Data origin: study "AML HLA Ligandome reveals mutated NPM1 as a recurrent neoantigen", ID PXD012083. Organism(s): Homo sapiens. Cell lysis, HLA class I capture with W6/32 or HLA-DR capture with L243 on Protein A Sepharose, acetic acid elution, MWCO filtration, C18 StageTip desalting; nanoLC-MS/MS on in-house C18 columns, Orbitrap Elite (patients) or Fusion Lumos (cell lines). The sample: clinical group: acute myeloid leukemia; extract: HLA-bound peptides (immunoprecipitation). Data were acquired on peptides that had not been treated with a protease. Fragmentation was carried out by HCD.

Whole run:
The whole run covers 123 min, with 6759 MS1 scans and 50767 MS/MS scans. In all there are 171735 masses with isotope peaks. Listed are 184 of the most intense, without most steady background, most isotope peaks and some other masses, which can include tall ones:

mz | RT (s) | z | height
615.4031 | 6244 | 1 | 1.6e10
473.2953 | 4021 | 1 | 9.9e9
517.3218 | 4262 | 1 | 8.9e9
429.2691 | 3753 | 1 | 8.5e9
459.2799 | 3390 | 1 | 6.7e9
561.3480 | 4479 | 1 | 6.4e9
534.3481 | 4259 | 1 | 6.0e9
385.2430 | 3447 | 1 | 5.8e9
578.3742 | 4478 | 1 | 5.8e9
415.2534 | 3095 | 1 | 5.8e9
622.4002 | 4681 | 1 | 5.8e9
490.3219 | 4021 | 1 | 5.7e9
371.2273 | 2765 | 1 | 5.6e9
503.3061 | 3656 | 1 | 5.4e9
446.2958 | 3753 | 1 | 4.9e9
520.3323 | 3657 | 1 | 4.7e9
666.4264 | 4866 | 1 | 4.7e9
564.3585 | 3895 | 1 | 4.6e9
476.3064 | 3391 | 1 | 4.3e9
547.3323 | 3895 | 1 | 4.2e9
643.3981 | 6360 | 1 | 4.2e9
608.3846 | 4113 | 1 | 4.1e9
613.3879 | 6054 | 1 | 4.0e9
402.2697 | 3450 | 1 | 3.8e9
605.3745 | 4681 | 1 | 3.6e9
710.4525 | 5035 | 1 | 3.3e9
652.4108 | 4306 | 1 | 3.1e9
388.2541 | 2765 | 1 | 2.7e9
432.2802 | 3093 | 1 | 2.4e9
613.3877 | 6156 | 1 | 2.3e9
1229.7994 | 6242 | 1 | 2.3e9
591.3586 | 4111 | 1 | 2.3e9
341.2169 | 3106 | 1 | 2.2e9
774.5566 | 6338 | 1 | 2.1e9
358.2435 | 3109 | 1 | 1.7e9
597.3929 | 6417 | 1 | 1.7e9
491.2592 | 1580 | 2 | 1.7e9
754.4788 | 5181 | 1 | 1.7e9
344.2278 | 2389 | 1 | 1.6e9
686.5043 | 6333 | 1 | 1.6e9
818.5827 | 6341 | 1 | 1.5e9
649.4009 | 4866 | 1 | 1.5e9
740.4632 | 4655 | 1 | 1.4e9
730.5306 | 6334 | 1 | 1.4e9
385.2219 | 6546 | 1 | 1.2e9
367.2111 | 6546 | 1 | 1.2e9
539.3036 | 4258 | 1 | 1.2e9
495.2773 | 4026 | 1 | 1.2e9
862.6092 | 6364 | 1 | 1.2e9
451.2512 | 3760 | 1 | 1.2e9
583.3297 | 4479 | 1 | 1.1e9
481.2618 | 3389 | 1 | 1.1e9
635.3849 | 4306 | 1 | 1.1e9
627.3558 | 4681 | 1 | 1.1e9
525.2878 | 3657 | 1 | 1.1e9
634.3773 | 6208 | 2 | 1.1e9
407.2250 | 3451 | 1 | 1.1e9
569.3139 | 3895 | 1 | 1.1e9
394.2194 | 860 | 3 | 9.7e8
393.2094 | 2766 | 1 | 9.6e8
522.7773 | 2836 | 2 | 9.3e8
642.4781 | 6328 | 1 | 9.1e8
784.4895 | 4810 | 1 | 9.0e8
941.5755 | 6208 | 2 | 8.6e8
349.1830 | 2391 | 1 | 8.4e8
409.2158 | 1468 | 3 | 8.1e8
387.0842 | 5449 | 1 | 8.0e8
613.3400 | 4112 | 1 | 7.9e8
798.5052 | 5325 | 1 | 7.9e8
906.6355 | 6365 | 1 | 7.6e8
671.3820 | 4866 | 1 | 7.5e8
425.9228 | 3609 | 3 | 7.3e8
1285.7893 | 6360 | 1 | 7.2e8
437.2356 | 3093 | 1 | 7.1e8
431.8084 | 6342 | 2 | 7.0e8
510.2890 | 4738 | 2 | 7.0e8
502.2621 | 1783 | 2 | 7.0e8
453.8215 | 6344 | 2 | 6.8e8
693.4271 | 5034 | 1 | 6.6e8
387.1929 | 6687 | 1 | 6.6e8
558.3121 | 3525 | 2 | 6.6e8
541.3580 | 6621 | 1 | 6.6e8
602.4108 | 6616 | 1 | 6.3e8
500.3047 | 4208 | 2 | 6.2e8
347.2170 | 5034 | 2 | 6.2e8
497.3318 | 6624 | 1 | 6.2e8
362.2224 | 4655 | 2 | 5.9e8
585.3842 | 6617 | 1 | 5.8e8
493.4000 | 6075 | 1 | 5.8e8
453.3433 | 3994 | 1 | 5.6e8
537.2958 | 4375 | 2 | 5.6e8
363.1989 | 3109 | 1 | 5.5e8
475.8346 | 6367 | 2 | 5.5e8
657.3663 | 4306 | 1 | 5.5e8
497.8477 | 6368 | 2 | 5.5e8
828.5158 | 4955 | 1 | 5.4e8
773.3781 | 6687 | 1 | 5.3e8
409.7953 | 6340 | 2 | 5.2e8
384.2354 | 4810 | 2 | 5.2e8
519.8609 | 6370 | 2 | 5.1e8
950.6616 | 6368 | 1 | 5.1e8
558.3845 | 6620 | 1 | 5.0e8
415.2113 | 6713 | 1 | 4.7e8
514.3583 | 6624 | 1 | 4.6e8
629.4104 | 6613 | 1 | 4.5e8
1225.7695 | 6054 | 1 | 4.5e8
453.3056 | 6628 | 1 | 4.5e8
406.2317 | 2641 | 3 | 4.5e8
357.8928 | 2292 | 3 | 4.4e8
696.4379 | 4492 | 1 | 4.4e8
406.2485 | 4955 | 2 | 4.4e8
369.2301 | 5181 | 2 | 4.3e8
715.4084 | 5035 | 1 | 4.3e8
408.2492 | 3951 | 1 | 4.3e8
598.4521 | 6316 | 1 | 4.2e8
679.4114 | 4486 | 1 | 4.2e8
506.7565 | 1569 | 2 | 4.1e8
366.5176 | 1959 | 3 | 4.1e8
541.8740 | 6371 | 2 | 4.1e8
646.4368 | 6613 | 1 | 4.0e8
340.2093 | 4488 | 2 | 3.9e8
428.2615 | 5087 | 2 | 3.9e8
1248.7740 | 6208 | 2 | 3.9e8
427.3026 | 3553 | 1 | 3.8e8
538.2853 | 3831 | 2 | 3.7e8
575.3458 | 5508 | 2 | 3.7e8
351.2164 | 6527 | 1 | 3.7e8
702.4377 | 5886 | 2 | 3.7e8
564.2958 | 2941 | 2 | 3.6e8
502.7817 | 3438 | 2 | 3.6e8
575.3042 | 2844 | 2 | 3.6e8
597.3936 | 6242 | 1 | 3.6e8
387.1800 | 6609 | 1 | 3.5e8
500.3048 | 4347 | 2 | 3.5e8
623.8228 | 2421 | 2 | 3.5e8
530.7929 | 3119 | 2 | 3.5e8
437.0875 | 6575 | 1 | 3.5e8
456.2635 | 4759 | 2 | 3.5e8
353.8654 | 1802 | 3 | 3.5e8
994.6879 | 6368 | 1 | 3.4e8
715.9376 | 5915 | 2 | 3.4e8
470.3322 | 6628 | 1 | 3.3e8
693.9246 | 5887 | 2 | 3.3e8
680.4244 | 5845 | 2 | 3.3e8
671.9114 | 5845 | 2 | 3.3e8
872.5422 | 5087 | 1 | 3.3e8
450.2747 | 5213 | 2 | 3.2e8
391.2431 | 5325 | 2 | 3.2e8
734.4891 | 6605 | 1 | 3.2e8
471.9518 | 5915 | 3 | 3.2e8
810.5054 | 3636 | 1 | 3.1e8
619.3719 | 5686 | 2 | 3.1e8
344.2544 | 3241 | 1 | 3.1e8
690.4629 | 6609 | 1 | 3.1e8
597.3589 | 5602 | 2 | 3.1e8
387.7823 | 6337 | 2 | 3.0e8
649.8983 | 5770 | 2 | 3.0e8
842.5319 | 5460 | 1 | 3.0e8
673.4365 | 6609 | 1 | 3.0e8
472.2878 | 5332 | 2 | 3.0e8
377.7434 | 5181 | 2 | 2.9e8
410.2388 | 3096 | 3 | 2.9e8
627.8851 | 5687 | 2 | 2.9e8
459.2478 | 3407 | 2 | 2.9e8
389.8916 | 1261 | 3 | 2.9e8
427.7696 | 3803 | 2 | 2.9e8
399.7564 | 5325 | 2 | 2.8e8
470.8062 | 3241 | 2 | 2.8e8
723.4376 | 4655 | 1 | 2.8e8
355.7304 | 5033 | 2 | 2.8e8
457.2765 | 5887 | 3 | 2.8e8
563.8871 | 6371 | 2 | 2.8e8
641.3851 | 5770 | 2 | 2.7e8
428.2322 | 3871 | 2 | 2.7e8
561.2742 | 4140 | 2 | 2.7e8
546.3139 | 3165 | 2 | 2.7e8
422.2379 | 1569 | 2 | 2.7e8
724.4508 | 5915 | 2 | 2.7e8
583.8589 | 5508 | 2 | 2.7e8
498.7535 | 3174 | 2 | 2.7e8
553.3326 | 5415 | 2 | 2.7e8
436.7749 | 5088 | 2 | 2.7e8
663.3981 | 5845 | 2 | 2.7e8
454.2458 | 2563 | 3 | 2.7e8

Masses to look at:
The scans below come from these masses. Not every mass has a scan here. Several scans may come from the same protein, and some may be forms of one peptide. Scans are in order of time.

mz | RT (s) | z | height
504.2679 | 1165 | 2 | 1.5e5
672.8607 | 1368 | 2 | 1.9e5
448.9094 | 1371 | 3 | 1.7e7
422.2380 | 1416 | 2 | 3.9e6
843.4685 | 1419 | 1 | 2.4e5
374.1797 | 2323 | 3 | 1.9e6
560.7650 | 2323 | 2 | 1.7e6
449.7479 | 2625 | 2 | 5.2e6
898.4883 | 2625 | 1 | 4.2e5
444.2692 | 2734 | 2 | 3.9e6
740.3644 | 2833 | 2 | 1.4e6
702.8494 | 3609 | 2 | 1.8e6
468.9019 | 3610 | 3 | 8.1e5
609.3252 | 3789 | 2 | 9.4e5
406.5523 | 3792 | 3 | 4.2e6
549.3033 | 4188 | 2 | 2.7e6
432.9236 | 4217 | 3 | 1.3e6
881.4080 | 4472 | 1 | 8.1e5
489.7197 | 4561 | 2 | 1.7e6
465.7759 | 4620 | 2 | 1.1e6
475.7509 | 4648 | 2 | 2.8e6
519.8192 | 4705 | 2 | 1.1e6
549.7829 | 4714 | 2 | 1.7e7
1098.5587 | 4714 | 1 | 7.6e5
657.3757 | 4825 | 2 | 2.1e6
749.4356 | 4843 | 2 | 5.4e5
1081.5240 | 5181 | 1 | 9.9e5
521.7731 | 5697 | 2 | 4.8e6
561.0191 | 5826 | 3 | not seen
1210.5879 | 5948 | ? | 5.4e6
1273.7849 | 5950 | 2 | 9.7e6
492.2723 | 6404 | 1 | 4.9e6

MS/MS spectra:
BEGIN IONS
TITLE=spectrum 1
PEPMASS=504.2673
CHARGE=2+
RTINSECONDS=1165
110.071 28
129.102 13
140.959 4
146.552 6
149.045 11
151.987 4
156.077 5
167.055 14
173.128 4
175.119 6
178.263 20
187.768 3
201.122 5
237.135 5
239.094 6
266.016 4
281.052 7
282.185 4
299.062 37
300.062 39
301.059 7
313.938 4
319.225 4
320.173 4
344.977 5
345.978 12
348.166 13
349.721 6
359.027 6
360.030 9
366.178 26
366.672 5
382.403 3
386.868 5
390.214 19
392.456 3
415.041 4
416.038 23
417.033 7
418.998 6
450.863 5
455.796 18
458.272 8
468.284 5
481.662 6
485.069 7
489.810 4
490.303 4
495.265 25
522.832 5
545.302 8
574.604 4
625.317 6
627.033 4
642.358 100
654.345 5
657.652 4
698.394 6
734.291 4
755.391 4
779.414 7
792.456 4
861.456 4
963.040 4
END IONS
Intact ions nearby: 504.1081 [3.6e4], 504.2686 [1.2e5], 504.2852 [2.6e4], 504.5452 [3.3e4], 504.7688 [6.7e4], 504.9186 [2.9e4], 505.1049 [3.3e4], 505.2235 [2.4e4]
Assignments: [(175.12, "y1 +R"), (458.27, "y4 +PVS"), (545.30, "y5 +S"), (642.36, "y6 +P"), (779.41, "y7 +H"), (390.21, "y7(2+)"), (366.18, "b3 +EVH"), (861.46, "y8-NH3"), (348.17, "b3-H2O"), (201.12, "a2"), (495.27, "precursor-H2O(2+)"), (110.07, "imm(H)")]
Leading candidate: EVHPSPVSR
Match confidence: high
Also possible: none in contention
Protein: Krueppel-like factor 12 (KLF12, Q9Y4X4)

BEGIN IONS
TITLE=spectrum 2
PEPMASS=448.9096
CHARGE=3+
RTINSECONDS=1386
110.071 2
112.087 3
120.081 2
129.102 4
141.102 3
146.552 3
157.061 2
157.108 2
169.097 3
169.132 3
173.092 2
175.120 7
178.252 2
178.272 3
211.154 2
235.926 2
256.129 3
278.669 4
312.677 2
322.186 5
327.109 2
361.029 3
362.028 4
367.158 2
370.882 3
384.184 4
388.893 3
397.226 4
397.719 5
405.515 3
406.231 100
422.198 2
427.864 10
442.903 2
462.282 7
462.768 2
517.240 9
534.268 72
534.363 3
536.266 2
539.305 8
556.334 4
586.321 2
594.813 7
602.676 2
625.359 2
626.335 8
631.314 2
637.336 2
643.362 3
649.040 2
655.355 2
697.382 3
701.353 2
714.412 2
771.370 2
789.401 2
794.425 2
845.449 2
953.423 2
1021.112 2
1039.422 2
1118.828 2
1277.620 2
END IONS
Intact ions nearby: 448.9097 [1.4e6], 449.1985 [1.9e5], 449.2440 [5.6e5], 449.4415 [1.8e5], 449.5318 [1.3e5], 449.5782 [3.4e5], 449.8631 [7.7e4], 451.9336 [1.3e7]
Assignments: [(175.12, "y1 +R"), (556.33, "y4 +PQR"), (278.67, "y4(2+)"), (643.36, "y5 +S"), (322.19, "y5(2+)"), (714.41, "y6 +A"), (406.23, "y7(2+) +P"), (594.81, "y10(2+) +VYD"), (534.27, "b4"), (631.31, "b5 +P"), (789.40, "b7 +AS"), (157.11, "y1-H2O"), (539.31, "y4-NH3"), (625.36, "y5-H2O"), (626.34, "y5-NH3"), (697.38, "y6-NH3"), (794.43, "y7-NH3"), (397.23, "y7-H2O(2+)"), (397.72, "y7-NH3(2+)"), (536.27, "y9-H2O(2+)"), (120.08, "b2-NH3(2+)"), (517.24, "b4-NH3"), (771.37, "b7-H2O"), (442.90, "precursor-H2O(3+)"), (141.10, "int. PA-CO"), (169.10, "int. PA"), (256.13, "int. PAS"), (112.09, "imm(R-NH3)")]
Leading candidate: RVYDPASPQRR
Match confidence: high
Also possible: none in contention
Protein: WD repeat-containing protein 74 (WDR74, Q6RFH5)

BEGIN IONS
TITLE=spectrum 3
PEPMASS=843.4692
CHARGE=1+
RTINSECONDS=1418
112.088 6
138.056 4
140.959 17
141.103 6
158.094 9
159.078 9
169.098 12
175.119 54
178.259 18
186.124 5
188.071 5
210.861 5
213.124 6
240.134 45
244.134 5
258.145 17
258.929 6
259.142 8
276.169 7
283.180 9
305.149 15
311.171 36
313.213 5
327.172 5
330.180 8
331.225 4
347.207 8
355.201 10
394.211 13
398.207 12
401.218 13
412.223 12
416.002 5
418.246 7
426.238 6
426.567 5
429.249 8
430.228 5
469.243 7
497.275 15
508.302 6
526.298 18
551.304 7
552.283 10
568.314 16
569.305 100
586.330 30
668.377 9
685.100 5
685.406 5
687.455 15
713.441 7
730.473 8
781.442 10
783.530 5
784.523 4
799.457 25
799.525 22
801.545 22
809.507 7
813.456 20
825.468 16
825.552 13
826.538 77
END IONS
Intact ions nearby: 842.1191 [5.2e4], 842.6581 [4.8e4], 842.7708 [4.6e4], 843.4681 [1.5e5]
Assignments: [(175.12, "y1 +R"), (276.17, "y2 +T"), (347.21, "y3 +A"), (418.25, "y4 +A"), (586.33, "y6 +PA"), (685.41, "y7 +V"), (159.08, "b2 +SA"), (258.15, "b3 +V"), (355.20, "b4 +P"), (426.24, "b5 +A"), (497.28, "b6 +A"), (568.31, "b7 +A"), (401.22, "y4-NH3"), (569.31, "y6-NH3"), (668.38, "y7-NH3"), (825.47, "precursor-H2O"), (240.13, "int. PAA"), (311.17, "int. PAAA"), (412.22, "int. PAAAT"), (112.09, "imm(R-NH3)")]
Leading candidate: SAVPAAATR
Match confidence: high
Also possible: none in contention
Protein: BTB/POZ domain-containing adapter for CUL3-mediated RhoA degradation protein 3 (KCTD10, Q9H3F6)

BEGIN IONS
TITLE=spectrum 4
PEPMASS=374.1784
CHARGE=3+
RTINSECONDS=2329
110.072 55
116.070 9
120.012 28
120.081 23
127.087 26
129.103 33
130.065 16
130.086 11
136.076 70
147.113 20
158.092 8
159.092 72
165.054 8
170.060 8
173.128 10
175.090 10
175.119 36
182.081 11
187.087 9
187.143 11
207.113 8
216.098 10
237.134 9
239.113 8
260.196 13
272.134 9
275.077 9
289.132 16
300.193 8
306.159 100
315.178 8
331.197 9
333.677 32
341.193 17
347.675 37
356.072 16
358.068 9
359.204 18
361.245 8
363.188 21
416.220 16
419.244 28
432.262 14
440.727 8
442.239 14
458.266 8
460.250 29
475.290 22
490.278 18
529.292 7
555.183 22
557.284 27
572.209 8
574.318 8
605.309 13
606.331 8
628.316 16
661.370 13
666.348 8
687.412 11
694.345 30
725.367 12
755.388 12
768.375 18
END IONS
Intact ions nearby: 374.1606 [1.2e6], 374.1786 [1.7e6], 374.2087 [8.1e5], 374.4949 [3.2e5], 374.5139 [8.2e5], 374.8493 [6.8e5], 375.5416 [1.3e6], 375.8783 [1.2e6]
Assignments: [(175.12, "y1 +R"), (306.16, "y2 +M"), (419.24, "y3 +I"), (490.28, "y4 +A"), (605.31, "y5 +D"), (768.38, "y6 +Y"), (216.10, "b2 +NT"), (158.09, "y1-NH3"), (289.13, "y2-NH3"), (110.07, "imm(H)"), (136.08, "imm(Y)")]
Leading candidate: NTHYDAIMR
Match confidence: high
Also possible: none in contention
Protein: ER degradation-enhancing alpha-mannosidase-like protein 3 (EDEM3, Q9BZQ6)

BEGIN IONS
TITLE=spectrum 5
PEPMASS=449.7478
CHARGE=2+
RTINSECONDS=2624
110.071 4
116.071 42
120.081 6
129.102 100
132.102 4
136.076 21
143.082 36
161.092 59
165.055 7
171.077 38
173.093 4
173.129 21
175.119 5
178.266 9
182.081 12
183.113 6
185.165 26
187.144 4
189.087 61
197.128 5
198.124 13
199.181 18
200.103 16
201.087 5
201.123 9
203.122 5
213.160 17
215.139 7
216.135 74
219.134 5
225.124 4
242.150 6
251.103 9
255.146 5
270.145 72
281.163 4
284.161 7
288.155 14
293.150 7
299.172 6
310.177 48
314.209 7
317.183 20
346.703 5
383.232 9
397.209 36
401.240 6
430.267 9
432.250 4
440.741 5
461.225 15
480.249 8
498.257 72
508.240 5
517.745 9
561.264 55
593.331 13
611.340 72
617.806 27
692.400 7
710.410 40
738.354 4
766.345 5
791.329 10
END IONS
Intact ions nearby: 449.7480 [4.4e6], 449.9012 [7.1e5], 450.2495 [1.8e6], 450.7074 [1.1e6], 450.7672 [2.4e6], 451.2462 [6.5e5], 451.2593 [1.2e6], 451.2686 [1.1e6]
Assignments: [(182.08, "y1 +Y"), (310.18, "y2 +K"), (397.21, "y3 +S"), (498.26, "y4 +T"), (611.34, "y5 +L"), (710.41, "y6 +V"), (189.09, "b2 +ST"), (288.16, "b3 +V"), (401.24, "b4 +L"), (293.15, "y2-NH3"), (480.25, "y4-H2O"), (593.33, "y5-H2O"), (692.40, "y6-H2O"), (346.70, "y6-H2O(2+)"), (171.08, "b2-H2O"), (270.15, "b3-H2O"), (383.23, "b4-H2O"), (161.09, "a2"), (440.74, "precursor-H2O(2+)"), (173.13, "int. TV-CO"), (183.11, "int. TV-H2O"), (185.17, "int. VL-CO"), (187.14, "int. LT-CO"), (197.13, "int. LT-H2O"), (198.12, "int. SK-H2O"), (201.12, "int. TV"), (213.16, "int. VL"), (215.14, "int. LT"), (216.14, "int. SK"), (299.17, "int. TSK-H2O"), (314.21, "int. TVL"), (317.18, "int. TSK"), (430.27, "int. LTSK"), (136.08, "imm(Y)")]
Leading candidate: STVLTSKY
Match confidence: high
Also possible: none in contention
Protein: Hemoglobin subunit alpha (HBA, P01966, Bos taurus) (or a close relative), a common contaminant

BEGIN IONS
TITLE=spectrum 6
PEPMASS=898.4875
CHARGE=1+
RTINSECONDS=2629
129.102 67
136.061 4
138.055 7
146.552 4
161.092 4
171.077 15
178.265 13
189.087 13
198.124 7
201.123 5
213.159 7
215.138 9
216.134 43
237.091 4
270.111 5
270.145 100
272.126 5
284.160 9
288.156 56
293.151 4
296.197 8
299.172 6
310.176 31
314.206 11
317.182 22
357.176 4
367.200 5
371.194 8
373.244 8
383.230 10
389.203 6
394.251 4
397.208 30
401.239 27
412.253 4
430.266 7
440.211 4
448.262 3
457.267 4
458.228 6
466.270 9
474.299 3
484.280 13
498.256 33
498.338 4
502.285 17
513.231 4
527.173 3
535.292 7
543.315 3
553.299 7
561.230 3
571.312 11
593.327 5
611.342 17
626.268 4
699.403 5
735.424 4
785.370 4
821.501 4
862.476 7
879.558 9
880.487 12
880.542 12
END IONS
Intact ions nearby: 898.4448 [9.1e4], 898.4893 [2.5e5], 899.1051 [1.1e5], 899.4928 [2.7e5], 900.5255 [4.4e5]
The same neutral mass as scan 5, in a different charge state and at about the same time. Shared peaks include scan 5's b2, b3, b4, y2, y3, y4 and y5.
Assignments: [(310.18, "y2 +KY"), (397.21, "y3 +S"), (498.26, "y4 +T"), (611.34, "y5 +L"), (189.09, "b2 +ST"), (288.16, "b3 +V"), (401.24, "b4 +L"), (502.29, "b5 +T"), (593.33, "y5-H2O"), (383.23, "b4-H2O"), (484.28, "b5-H2O"), (571.31, "b6-H2O"), (699.40, "b7-H2O"), (161.09, "a2"), (373.24, "a4"), (296.20, "int. TVL-H2O"), (299.17, "int. TSK-H2O"), (314.21, "int. TVL"), (317.18, "int. TSK"), (430.27, "int. LTSK")]
Leading candidate: STVLTSKY
Match confidence: high
Also possible: none in contention
Protein: Hemoglobin subunit alpha (HBA, P01966, Bos taurus) (or a close relative), a common contaminant

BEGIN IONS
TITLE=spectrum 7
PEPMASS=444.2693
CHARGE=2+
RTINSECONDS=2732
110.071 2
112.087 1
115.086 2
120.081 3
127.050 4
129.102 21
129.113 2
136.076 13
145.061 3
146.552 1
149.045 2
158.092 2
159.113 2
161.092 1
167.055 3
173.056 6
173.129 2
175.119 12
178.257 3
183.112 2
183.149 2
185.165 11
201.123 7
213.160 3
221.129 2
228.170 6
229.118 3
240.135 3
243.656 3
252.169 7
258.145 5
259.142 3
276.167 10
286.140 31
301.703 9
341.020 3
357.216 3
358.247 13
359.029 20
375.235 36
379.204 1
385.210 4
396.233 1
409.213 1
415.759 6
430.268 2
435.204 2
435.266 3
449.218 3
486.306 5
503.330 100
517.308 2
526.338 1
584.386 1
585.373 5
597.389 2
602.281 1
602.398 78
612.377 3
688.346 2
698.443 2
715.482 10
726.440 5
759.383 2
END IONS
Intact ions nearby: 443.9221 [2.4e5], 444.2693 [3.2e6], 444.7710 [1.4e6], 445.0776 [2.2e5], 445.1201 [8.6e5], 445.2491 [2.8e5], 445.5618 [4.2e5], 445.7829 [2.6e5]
Assignments: [(175.12, "y1 +R"), (276.17, "y2 +T"), (375.24, "y3 +V"), (503.33, "y4 +K"), (252.17, "y4(2+)"), (602.40, "y5 +V"), (301.70, "y5(2+)"), (715.48, "y6 +I"), (358.25, "y6(2+)"), (415.76, "y7(2+) +D"), (173.06, "b2 +GD"), (286.14, "b3 +I"), (385.21, "b4 +V"), (612.38, "b6 +KV"), (357.22, "b7(2+) +T"), (158.09, "y1-NH3"), (259.14, "y2-NH3"), (486.31, "y4-NH3"), (243.66, "y4-NH3(2+)"), (584.39, "y5-H2O"), (585.37, "y5-NH3"), (145.06, "a2"), (258.15, "a3"), (435.27, "precursor-H2O(2+)"), (173.13, "int. VT-CO"), (183.11, "int. VT-H2O"), (185.17, "int. IV-CO"), (201.12, "int. VT"), (213.16, "int. IV"), (228.17, "int. VK"), (229.12, "int. DI"), (112.09, "imm(R-NH3)"), (129.11, "imm(R)")]
Leading candidate: GDIVKVTR
Match confidence: high
Also possible: none in contention
Protein: Crk-like protein (CRKL, P46109)

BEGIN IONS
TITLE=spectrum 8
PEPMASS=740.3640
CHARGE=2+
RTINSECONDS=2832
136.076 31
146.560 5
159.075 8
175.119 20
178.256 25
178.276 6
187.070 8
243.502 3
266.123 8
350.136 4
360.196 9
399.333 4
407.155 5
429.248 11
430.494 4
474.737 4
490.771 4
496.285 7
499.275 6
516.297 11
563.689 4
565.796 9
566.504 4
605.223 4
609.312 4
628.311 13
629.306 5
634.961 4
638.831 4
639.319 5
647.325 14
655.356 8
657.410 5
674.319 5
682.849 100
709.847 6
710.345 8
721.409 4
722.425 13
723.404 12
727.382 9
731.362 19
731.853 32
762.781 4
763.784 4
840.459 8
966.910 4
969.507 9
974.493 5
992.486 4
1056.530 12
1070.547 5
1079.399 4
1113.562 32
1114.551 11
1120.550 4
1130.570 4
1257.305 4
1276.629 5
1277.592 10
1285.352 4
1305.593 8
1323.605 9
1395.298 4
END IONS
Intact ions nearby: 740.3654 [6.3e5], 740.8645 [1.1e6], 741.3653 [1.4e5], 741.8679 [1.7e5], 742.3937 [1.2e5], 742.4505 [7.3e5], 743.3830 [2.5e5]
Assignments: nothing assigned
Leading candidate: unidentified

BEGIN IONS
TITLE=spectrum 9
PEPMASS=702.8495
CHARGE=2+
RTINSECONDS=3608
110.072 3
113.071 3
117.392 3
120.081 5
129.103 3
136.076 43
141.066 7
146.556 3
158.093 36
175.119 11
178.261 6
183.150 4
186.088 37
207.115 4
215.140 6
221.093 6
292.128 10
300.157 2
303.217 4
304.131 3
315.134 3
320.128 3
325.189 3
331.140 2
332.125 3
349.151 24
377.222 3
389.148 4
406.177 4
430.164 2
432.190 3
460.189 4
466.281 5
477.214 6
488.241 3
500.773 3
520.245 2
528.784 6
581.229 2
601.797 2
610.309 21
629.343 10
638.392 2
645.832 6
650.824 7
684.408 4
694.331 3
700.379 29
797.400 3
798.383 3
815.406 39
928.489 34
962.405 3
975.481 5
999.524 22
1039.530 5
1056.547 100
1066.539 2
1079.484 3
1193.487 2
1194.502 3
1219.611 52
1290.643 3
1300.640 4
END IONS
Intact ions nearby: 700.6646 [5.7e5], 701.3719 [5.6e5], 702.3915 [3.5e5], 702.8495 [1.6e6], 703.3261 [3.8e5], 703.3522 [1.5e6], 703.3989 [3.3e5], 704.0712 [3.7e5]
Assignments: [(175.12, "y1 +R"), (303.22, "y2 +K"), (466.28, "y3 +Y"), (629.34, "y4 +Y"), (700.38, "y5 +A"), (815.41, "y6 +D"), (928.49, "y7 +L"), (999.52, "y8 +A"), (1056.55, "y9 +G"), (528.78, "y9(2+)"), (1219.61, "y10 +Y"), (610.31, "y10(2+)"), (1290.64, "y11 +A"), (645.83, "y11(2+)"), (186.09, "b2 +NA"), (349.15, "b3 +Y"), (406.18, "b4 +G"), (477.21, "b5 +A"), (797.40, "y6-H2O"), (798.38, "y6-NH3"), (1039.53, "y9-NH3"), (601.80, "y10-NH3(2+)"), (331.14, "b3-H2O"), (332.13, "b3-NH3"), (389.15, "b4-NH3"), (460.19, "b5-NH3"), (158.09, "a2"), (694.33, "precursor-NH3(2+)"), (221.09, "int. YG"), (292.13, "int. AYG"), (300.16, "int. ALD"), (136.08, "imm(Y)")]
Leading candidate: NAYGALDAYYKR
Match confidence: high
Also possible: none in contention
Protein: RNA-binding protein 4 (RBM4, Q9BWF3)

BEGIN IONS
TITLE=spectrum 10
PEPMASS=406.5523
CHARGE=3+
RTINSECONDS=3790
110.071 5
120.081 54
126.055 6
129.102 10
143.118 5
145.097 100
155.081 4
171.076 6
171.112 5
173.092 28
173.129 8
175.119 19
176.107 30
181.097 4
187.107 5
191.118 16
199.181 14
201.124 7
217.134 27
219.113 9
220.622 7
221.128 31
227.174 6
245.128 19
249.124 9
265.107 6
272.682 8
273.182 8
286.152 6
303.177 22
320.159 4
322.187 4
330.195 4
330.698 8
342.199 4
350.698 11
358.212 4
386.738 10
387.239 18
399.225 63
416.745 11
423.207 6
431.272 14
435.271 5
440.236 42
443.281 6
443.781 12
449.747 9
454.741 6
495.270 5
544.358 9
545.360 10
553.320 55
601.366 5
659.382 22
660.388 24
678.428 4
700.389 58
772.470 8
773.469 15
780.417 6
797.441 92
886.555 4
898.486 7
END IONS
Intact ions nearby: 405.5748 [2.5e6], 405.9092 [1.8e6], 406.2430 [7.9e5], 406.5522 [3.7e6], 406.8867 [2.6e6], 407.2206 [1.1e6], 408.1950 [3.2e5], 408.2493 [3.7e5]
Assignments: [(175.12, "y1 +R"), (303.18, "y2 +Q"), (440.24, "y3 +H"), (220.62, "y3(2+)"), (553.32, "y4 +L"), (700.39, "y5 +F"), (350.70, "y5(2+)"), (797.44, "y6 +P"), (399.23, "y6(2+)"), (898.49, "y7 +T"), (449.75, "y7(2+)"), (173.09, "b2 +TA"), (320.16, "b3 +F"), (286.15, "y2-NH3"), (423.21, "y3-NH3"), (780.42, "y6-NH3"), (155.08, "b2-H2O"), (145.10, "a2"), (191.12, "int. AF-CO"), (217.13, "int. PF-CO"), (219.11, "int. AF"), (221.13, "int. FT-CO"), (245.13, "int. PF"), (249.12, "int. FT"), (358.21, "int. PFL"), (495.27, "int. PFLH"), (110.07, "imm(H)"), (120.08, "imm(F)")]
Leading candidate: TAFTPFLHQR
Match confidence: high
Also possible: none in contention
Protein: Folliculin (FLCN, Q8NFG4)
Apparently also in the isolation window: ESILLDIKQR, charge 3, m/z 405.58; its peaks: y3 431.27, y4 544.36, y5 659.38, y6 772.47

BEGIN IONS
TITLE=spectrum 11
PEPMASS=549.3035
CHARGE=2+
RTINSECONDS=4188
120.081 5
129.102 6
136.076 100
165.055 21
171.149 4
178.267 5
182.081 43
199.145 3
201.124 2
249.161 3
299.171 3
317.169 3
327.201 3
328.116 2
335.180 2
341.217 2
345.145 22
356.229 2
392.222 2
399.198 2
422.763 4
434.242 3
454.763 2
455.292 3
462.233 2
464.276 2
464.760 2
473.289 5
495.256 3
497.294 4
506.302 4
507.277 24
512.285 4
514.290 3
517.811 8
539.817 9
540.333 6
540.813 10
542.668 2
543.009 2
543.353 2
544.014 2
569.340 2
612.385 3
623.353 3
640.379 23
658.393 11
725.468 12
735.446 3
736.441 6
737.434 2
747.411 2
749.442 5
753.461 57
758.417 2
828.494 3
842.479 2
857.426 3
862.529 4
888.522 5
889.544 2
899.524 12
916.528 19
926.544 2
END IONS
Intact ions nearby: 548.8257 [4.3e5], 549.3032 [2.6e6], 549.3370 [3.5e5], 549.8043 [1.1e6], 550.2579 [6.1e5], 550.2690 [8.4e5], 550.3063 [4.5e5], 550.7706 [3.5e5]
Assignments: [(182.08, "y1 +Y"), (345.15, "y2 +Y"), (356.23, "b3 +KLN"), (569.34, "b6 +VGG"), (640.38, "b7 +A"), (753.46, "b8 +L"), (916.53, "b9 +Y"), (623.35, "b7-NH3"), (735.45, "b8-H2O"), (736.44, "b8-NH3"), (612.39, "a7"), (725.47, "a8"), (299.17, "int. GGAL"), (327.20, "int. LNV"), (136.08, "imm(Y)")]
Leading candidate: KLNVGGALYY
Match confidence: high
Also possible: none in contention
Protein: BTB/POZ domain-containing adapter for CUL3-mediated RhoA degradation protein 3 (KCTD10, Q9H3F6)

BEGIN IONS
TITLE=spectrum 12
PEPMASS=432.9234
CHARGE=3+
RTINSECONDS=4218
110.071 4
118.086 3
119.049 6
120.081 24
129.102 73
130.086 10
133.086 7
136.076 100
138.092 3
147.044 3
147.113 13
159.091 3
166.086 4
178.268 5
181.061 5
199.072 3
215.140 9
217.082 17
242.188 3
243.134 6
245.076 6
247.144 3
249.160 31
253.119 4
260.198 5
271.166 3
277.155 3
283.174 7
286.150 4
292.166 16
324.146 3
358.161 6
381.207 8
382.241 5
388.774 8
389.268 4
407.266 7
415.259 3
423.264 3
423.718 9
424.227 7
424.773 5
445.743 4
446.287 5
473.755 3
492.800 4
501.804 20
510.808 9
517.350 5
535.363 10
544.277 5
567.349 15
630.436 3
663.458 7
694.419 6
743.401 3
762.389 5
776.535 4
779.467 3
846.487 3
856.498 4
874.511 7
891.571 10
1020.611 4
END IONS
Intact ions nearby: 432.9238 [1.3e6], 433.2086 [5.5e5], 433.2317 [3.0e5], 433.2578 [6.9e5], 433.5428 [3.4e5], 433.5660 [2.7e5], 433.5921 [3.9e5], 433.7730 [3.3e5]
Assignments: [(147.11, "y1 +K"), (260.20, "y2 +L"), (407.27, "y3 +F"), (535.36, "y4 +K"), (663.46, "y5 +K"), (776.54, "y6 +L"), (388.77, "y6(2+)"), (891.57, "y7 +D"), (446.29, "y7(2+)"), (1020.61, "y8 +E"), (510.81, "y8(2+)"), (567.35, "y9(2+) +I"), (277.16, "b2 +YI"), (129.10, "y1-H2O"), (130.09, "y1-NH3"), (242.19, "y2-H2O"), (517.35, "y4-H2O"), (501.80, "y8-H2O(2+)"), (249.16, "a2"), (215.14, "int. IE-CO"), (217.08, "int. ED-CO"), (243.13, "int. IE"), (245.08, "int. ED"), (358.16, "int. IED"), (120.08, "imm(F)"), (136.08, "imm(Y)")]
Leading candidate: YIEDLKKFLK
Match confidence: high
Also possible: none in contention
Protein: Sodium/potassium-transporting ATPase subunit beta-3 (ATP1B3, P54709)

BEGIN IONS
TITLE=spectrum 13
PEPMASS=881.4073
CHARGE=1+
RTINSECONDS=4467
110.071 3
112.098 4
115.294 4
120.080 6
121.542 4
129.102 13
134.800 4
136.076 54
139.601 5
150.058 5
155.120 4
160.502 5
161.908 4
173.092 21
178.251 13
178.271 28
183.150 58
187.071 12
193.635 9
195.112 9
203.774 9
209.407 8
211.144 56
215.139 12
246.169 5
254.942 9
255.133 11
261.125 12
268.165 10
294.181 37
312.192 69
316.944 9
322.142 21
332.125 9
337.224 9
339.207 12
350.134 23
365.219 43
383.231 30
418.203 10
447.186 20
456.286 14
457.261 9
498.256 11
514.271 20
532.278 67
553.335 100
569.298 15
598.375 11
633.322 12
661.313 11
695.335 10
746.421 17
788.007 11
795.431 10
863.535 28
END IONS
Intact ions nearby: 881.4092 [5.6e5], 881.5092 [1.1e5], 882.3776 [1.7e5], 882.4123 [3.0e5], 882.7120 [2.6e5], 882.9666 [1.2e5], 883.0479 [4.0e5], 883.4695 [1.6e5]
Assignments: [(150.06, "y1 +M"), (322.14, "y3 +TA"), (532.28, "y5 +PL"), (695.34, "y6 +Y"), (187.07, "b2 +GE"), (350.13, "b3 +Y"), (447.19, "b4 +P"), (661.31, "b6 +LT"), (514.27, "y5-H2O"), (633.32, "a6"), (294.18, "int. PLT-H2O"), (312.19, "int. PLT"), (136.08, "imm(Y)")]
Leading candidate: GEYPLTAM
Match confidence: high
Also possible: none in contention
Protein: WD repeat-containing protein 74 (WDR74, Q6RFH5)

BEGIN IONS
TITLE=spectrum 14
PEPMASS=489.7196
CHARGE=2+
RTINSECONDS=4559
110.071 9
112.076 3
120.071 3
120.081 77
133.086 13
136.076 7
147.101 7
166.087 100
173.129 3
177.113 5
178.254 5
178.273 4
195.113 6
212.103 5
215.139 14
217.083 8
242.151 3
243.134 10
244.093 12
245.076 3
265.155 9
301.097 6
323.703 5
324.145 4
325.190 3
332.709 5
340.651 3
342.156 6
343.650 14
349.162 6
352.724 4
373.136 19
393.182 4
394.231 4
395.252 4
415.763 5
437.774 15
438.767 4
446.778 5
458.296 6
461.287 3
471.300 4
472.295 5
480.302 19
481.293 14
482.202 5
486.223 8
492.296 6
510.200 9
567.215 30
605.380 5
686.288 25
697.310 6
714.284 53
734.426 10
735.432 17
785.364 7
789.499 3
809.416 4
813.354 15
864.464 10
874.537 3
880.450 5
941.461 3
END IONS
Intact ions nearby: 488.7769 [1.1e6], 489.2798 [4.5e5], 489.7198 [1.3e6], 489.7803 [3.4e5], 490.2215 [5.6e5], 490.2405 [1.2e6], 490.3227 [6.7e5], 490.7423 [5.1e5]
Assignments: [(166.09, "y1 +F"), (265.16, "y2 +V"), (245.08, "b2 +DE"), (373.14, "b3 +Q"), (510.20, "b4 +H"), (567.22, "b5 +G"), (714.28, "b6 +F"), (813.35, "b7 +V"), (217.08, "a2"), (482.20, "a4"), (686.29, "a6"), (785.36, "a7"), (342.16, "int. HGF"), (110.07, "imm(H)"), (120.08, "imm(F)")]
Leading candidate: DEQHGFVF
Match confidence: high
Also possible: none in contention
Protein: Folliculin (FLCN, Q8NFG4)

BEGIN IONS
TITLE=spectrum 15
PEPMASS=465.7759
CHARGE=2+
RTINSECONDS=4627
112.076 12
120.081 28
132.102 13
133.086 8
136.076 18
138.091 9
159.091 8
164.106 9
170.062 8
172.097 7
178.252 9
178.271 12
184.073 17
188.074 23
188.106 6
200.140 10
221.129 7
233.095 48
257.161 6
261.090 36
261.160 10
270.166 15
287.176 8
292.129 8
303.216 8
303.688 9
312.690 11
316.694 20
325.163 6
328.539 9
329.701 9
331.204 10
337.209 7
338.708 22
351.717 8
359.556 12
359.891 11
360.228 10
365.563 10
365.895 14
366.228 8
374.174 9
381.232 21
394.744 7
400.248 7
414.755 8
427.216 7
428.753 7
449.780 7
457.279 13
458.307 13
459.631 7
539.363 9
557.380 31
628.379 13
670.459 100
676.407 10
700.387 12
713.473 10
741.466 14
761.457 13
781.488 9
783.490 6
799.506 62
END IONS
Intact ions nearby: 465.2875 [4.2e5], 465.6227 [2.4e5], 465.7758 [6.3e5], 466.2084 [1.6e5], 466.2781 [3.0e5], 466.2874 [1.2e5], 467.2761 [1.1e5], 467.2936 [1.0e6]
Assignments: [(132.10, "y1 +L"), (458.31, "y4 +RAV"), (557.38, "y5 +V"), (670.46, "y6 +L"), (799.51, "y7 +E"), (261.09, "b2 +ME"), (374.17, "b3 +L"), (700.39, "b6 +VRA"), (781.49, "y7-H2O"), (233.10, "a2")]
Leading candidate: MELVRAVL
Match confidence: high
Also possible: none in contention
Protein: Protein-tyrosine kinase 2-beta (PTK2B, Q14289)

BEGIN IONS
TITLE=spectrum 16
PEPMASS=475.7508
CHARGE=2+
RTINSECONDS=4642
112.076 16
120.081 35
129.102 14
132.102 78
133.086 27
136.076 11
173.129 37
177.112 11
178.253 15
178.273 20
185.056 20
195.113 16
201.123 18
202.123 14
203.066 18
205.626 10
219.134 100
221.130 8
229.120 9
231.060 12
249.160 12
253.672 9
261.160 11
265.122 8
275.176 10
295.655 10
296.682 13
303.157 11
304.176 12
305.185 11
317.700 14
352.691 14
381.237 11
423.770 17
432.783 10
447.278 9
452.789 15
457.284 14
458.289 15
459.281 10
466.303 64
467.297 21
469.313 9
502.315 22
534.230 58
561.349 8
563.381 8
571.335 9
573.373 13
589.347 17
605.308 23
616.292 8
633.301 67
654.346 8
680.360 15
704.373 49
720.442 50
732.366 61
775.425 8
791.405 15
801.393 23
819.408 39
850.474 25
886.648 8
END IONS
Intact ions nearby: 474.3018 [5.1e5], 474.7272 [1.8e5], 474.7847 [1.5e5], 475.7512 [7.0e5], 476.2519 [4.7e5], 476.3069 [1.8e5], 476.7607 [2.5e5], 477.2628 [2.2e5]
Assignments: [(132.10, "y1 +L"), (219.13, "y2 +S"), (573.37, "y5 +RVV"), (720.44, "y6 +F"), (231.06, "b2 +DD"), (534.23, "b4 +FR"), (633.30, "b5 +V"), (732.37, "b6 +V"), (819.41, "b7 +S"), (201.12, "y2-H2O"), (801.39, "b7-H2O"), (203.07, "a2"), (605.31, "a5"), (704.37, "a6"), (791.41, "a7"), (304.18, "int. FR"), (502.32, "int. FRVV"), (120.08, "imm(F)")]
Leading candidate: DDFRVVSL
Match confidence: high
Also possible: none in contention
Protein: SEC23-interacting protein (SEC23IP, Q9Y6Y8)

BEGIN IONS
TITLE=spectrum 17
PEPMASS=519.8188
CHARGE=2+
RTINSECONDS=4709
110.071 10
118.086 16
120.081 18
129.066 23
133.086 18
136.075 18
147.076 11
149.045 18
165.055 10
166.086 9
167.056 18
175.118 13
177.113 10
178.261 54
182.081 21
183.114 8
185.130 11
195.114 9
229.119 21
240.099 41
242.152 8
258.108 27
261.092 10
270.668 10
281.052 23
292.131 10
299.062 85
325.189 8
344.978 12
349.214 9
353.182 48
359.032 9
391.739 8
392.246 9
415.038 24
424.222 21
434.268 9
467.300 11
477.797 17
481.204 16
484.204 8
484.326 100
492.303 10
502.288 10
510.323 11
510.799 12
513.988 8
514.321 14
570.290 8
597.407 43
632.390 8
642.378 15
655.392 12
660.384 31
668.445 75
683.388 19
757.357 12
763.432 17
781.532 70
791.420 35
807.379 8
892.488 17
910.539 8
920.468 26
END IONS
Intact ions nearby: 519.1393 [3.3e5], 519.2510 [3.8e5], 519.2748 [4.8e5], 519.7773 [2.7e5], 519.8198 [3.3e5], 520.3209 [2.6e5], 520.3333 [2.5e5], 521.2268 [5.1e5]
Assignments: [(175.12, "y1 +R"), (484.33, "y4 +PVL"), (597.41, "y5 +L"), (668.45, "y6 +A"), (781.53, "y7 +L"), (258.11, "b2 +EQ"), (467.30, "y4-NH3"), (240.10, "b2-H2O"), (353.18, "b3-H2O"), (424.22, "b4-H2O")]
Leading candidate: EQLALPVLR
Match confidence: high
Also possible: none in contention
Protein: Cancer-related nucleoside-triphosphatase (NTPCR, Q9BSD7)

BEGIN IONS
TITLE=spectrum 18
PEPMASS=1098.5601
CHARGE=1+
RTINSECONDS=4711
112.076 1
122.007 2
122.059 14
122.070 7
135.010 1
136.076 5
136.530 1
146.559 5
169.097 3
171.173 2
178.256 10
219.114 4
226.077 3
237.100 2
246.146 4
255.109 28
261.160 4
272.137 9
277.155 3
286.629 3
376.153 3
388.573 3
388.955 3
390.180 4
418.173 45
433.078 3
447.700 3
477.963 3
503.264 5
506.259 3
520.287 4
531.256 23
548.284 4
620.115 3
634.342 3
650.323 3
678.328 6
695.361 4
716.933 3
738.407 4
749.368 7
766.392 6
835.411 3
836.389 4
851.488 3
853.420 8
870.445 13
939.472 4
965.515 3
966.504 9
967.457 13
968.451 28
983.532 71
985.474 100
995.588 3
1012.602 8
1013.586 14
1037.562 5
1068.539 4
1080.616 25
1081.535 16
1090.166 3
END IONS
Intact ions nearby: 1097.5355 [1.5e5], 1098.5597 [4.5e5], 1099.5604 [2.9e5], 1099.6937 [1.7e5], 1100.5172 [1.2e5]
Assignments: [(246.15, "y2 +NL"), (983.53, "y8"), (272.14, "b2 +DR"), (548.28, "b4 +YI"), (695.36, "b5 +F"), (766.39, "b6 +A"), (853.42, "b7 +S"), (967.46, "b8 +N"), (965.52, "y8-H2O"), (966.50, "y8-NH3"), (531.26, "b4-NH3"), (678.33, "b5-NH3"), (749.37, "b6-NH3"), (835.41, "b7-H2O"), (836.39, "b7-NH3"), (520.29, "a4"), (939.47, "a8"), (1081.54, "precursor-NH3"), (136.08, "imm(Y)")]
Leading candidate: DRYIFASNL
Match confidence: high
Also possible: none in contention
Protein: Deoxycytidine kinase (DCK, P27707)

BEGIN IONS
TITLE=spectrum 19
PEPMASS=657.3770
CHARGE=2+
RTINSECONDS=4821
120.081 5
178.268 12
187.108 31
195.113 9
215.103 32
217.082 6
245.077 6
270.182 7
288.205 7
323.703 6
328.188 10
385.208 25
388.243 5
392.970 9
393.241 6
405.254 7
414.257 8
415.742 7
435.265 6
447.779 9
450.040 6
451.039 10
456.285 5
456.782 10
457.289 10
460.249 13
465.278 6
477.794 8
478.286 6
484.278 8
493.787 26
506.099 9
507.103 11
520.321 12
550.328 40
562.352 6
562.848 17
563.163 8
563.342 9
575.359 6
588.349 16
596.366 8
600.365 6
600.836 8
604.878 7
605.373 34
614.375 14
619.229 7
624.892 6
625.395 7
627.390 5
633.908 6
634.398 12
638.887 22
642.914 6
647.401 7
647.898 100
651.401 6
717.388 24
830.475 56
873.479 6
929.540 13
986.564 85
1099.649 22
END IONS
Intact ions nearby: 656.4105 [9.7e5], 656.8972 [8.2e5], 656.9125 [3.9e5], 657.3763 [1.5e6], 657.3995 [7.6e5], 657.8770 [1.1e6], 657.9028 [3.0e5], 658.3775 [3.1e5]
Assignments: [(288.21, "y2 +RL"), (460.25, "y4 +GD"), (588.35, "y5 +K"), (717.39, "y6 +E"), (830.48, "y7 +L"), (415.74, "y7(2+)"), (929.54, "y8 +V"), (465.28, "y8(2+)"), (986.56, "y9 +G"), (493.79, "y9(2+)"), (1099.65, "y10 +I"), (550.33, "y10(2+)"), (215.10, "b2 +DV"), (328.19, "b3 +I"), (385.21, "b4 +G"), (484.28, "b5 +V"), (187.11, "a2"), (456.29, "a5"), (270.18, "int. VIG")]
Leading candidate: DVIGVLEKGDRL
Match confidence: high
Also possible: none in contention
Protein: Protein-tyrosine kinase 2-beta (PTK2B, Q14289)

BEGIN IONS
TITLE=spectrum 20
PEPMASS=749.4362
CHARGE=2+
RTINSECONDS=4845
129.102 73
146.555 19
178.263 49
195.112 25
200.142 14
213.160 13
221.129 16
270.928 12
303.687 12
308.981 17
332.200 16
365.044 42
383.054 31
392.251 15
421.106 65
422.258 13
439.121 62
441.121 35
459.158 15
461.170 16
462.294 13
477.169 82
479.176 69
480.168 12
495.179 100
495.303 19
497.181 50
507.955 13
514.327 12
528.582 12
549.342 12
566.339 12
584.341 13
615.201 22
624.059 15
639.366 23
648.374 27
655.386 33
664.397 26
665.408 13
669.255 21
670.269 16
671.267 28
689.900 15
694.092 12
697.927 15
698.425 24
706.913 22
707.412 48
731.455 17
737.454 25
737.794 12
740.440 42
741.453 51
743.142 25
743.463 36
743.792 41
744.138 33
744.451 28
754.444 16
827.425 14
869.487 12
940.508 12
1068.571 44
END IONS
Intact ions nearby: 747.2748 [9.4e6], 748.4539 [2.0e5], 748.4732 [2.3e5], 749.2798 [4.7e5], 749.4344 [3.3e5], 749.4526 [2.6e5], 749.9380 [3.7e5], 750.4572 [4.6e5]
Assignments: [(422.26, "y8(2+)"), (584.34, "b5"), (655.39, "b6 +A"), (754.44, "b7 +V"), (869.49, "b8 +D"), (1068.57, "b10 +QA"), (648.37, "b12(2+) +KV"), (566.34, "b5-H2O"), (639.37, "b12-H2O(2+)"), (740.44, "precursor-H2O(2+)")]
Leading candidate: KNLLDAVDQAKVLA
Match confidence: low
Also possible: none in contention
Protein: Protein-tyrosine kinase 2-beta (PTK2B, Q14289), if the peptide is right

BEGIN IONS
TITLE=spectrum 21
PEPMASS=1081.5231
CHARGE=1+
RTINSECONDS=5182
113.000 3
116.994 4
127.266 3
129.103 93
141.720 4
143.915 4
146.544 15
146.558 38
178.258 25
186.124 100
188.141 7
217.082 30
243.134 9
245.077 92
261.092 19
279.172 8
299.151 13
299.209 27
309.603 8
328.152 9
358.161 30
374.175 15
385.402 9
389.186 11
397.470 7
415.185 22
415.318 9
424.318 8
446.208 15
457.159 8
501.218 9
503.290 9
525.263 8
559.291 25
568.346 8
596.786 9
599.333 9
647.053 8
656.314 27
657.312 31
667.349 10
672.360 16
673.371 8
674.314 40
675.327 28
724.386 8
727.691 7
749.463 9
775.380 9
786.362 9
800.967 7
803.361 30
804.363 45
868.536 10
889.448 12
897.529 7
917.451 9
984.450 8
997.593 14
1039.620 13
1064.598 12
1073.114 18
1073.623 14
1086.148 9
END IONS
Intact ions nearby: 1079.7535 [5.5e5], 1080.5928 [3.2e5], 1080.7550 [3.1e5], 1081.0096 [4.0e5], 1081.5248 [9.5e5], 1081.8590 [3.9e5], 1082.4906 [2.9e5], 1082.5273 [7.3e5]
Assignments: [(279.17, "y2 +LF"), (667.35, "y5 +KME"), (245.08, "b2 +DE"), (358.16, "b3 +I"), (415.19, "b4 +G"), (674.31, "b6 +KM"), (803.36, "b7 +E"), (525.26, "b5-H2O"), (656.31, "b6-H2O"), (217.08, "a2"), (299.21, "int. IGK"), (374.18, "int. MEL"), (389.19, "int. KME"), (446.21, "int. GKME")]
Leading candidate: DEIGKMELF
Match confidence: high
Also possible: none in contention
Protein: Cancer-related nucleoside-triphosphatase (NTPCR, Q9BSD7)

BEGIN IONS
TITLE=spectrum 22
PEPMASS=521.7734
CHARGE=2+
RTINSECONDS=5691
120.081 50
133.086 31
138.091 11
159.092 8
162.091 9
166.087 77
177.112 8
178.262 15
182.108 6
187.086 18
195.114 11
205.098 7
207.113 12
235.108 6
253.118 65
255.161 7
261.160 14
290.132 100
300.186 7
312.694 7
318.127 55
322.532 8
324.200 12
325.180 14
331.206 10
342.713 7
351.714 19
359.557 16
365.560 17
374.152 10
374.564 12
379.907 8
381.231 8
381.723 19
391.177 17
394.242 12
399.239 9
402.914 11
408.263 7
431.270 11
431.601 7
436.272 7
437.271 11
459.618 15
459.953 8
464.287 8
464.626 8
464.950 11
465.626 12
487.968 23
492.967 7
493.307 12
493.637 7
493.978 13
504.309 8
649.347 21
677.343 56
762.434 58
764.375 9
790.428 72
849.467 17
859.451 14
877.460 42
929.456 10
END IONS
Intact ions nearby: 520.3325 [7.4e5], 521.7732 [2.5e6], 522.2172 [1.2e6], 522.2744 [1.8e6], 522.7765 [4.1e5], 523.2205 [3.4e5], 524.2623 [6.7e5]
Assignments: [(166.09, "y1 +F"), (253.12, "y2 +S"), (929.46, "y7"), (399.24, "b3 +LER"), (677.34, "b5 +MF"), (790.43, "b6 +L"), (877.46, "b7 +S"), (235.11, "y2-H2O"), (859.45, "b7-H2O"), (649.35, "a5"), (762.43, "a6"), (849.47, "a7"), (120.08, "imm(F)")]
Leading candidate: LERMFLSF
Match confidence: high
Also possible: none in contention
Protein: Hemoglobin subunit alpha (HBA, P01966, Bos taurus) (or a close relative), a common contaminant

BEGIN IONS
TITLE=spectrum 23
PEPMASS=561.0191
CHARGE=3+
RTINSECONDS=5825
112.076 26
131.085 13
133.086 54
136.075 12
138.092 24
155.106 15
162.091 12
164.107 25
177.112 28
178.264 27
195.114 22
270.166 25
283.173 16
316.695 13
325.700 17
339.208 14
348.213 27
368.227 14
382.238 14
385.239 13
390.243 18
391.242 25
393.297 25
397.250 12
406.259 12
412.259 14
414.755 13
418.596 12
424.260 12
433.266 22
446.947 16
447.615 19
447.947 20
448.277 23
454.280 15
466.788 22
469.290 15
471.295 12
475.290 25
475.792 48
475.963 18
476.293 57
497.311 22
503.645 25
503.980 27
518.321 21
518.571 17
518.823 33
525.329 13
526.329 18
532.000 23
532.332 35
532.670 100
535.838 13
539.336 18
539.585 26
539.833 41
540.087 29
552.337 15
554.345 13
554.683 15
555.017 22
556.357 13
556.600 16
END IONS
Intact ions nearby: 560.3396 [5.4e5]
Assignments: nothing assigned
Leading candidate: no confident match

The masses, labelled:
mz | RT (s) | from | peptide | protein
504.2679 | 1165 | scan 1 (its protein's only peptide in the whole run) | EVHPSPVSR | KLF12 (rests on one peptide)
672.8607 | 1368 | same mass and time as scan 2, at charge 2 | RVYDPASPQRR | WDR74
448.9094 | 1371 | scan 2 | RVYDPASPQRR | WDR74
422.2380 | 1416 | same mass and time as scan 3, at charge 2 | SAVPAAATR | KCTD10
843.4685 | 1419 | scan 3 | SAVPAAATR | KCTD10
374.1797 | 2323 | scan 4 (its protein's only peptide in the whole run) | NTHYDAIMR | EDEM3 (rests on one peptide)
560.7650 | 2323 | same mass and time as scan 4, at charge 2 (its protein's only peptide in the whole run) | NTHYDAIMR | EDEM3 (rests on one peptide)
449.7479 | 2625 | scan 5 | STVLTSKY | HBA of Bos taurus (or a close relative), a contaminant
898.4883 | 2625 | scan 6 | STVLTSKY | HBA of Bos taurus (or a close relative), a contaminant
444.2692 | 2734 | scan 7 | GDIVKVTR | CRKL
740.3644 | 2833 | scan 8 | no label | -
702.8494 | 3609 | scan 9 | NAYGALDAYYKR | RBM4
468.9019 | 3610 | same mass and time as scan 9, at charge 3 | NAYGALDAYYKR | RBM4
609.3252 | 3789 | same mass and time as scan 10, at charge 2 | TAFTPFLHQR | FLCN
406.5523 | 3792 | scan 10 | TAFTPFLHQR | FLCN
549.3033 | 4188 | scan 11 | KLNVGGALYY | KCTD10
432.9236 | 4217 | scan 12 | YIEDLKKFLK | ATP1B3
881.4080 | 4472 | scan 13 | GEYPLTAM | WDR74
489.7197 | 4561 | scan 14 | DEQHGFVF | FLCN
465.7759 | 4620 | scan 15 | MELVRAVL | PTK2B
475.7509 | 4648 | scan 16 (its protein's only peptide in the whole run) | DDFRVVSL | SEC23IP (rests on one peptide)
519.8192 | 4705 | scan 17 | EQLALPVLR | NTPCR
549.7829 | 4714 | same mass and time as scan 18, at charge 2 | DRYIFASNL | DCK
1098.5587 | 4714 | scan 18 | DRYIFASNL | DCK
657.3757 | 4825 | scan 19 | DVIGVLEKGDRL | PTK2B
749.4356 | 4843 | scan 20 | KNLLDAVDQAKVLA (uncertain) | PTK2B, if the peptide is right
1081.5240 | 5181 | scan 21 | DEIGKMELF | NTPCR
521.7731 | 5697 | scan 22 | LERMFLSF | HBA of Bos taurus (or a close relative), a contaminant
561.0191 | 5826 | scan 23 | no label | -
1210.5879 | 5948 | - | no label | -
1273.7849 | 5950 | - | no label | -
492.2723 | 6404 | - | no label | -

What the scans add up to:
- Scans 2 and 13: 2 peptides of WD repeat-containing protein 74 (WDR74, Q6RFH5). These scans cover residues 208-218 and 226-233 of its 385 residues.
- Scans 3 and 11: 2 peptides of BTB/POZ domain-containing adapter for CUL3-mediated RhoA degradation protein 3 (KCTD10, Q9H3F6). These scans cover residues 12-20 and 35-44 of its 313 residues.
- Scans 5, 6 and 22: 2 peptides of Hemoglobin subunit alpha (HBA, P01966, Bos taurus), a common contaminant. These scans cover residues 30-37 and 134-141 of its 142 residues.
- Scans 10 and 14: 2 peptides of Folliculin (FLCN, Q8NFG4). These scans cover residues 145-152 and 224-233 of its 579 residues.
- Scans 15 and 19: 2 peptides of Protein-tyrosine kinase 2-beta (PTK2B, Q14289). These scans cover residues 633-644 and 885-892 of its 1009 residues. Scan 20 may belong here too.
- Scans 17 and 21: 2 peptides of Cancer-related nucleoside-triphosphatase (NTPCR, Q9BSD7). These scans cover residues 89-97 and 113-121 of its 190 residues.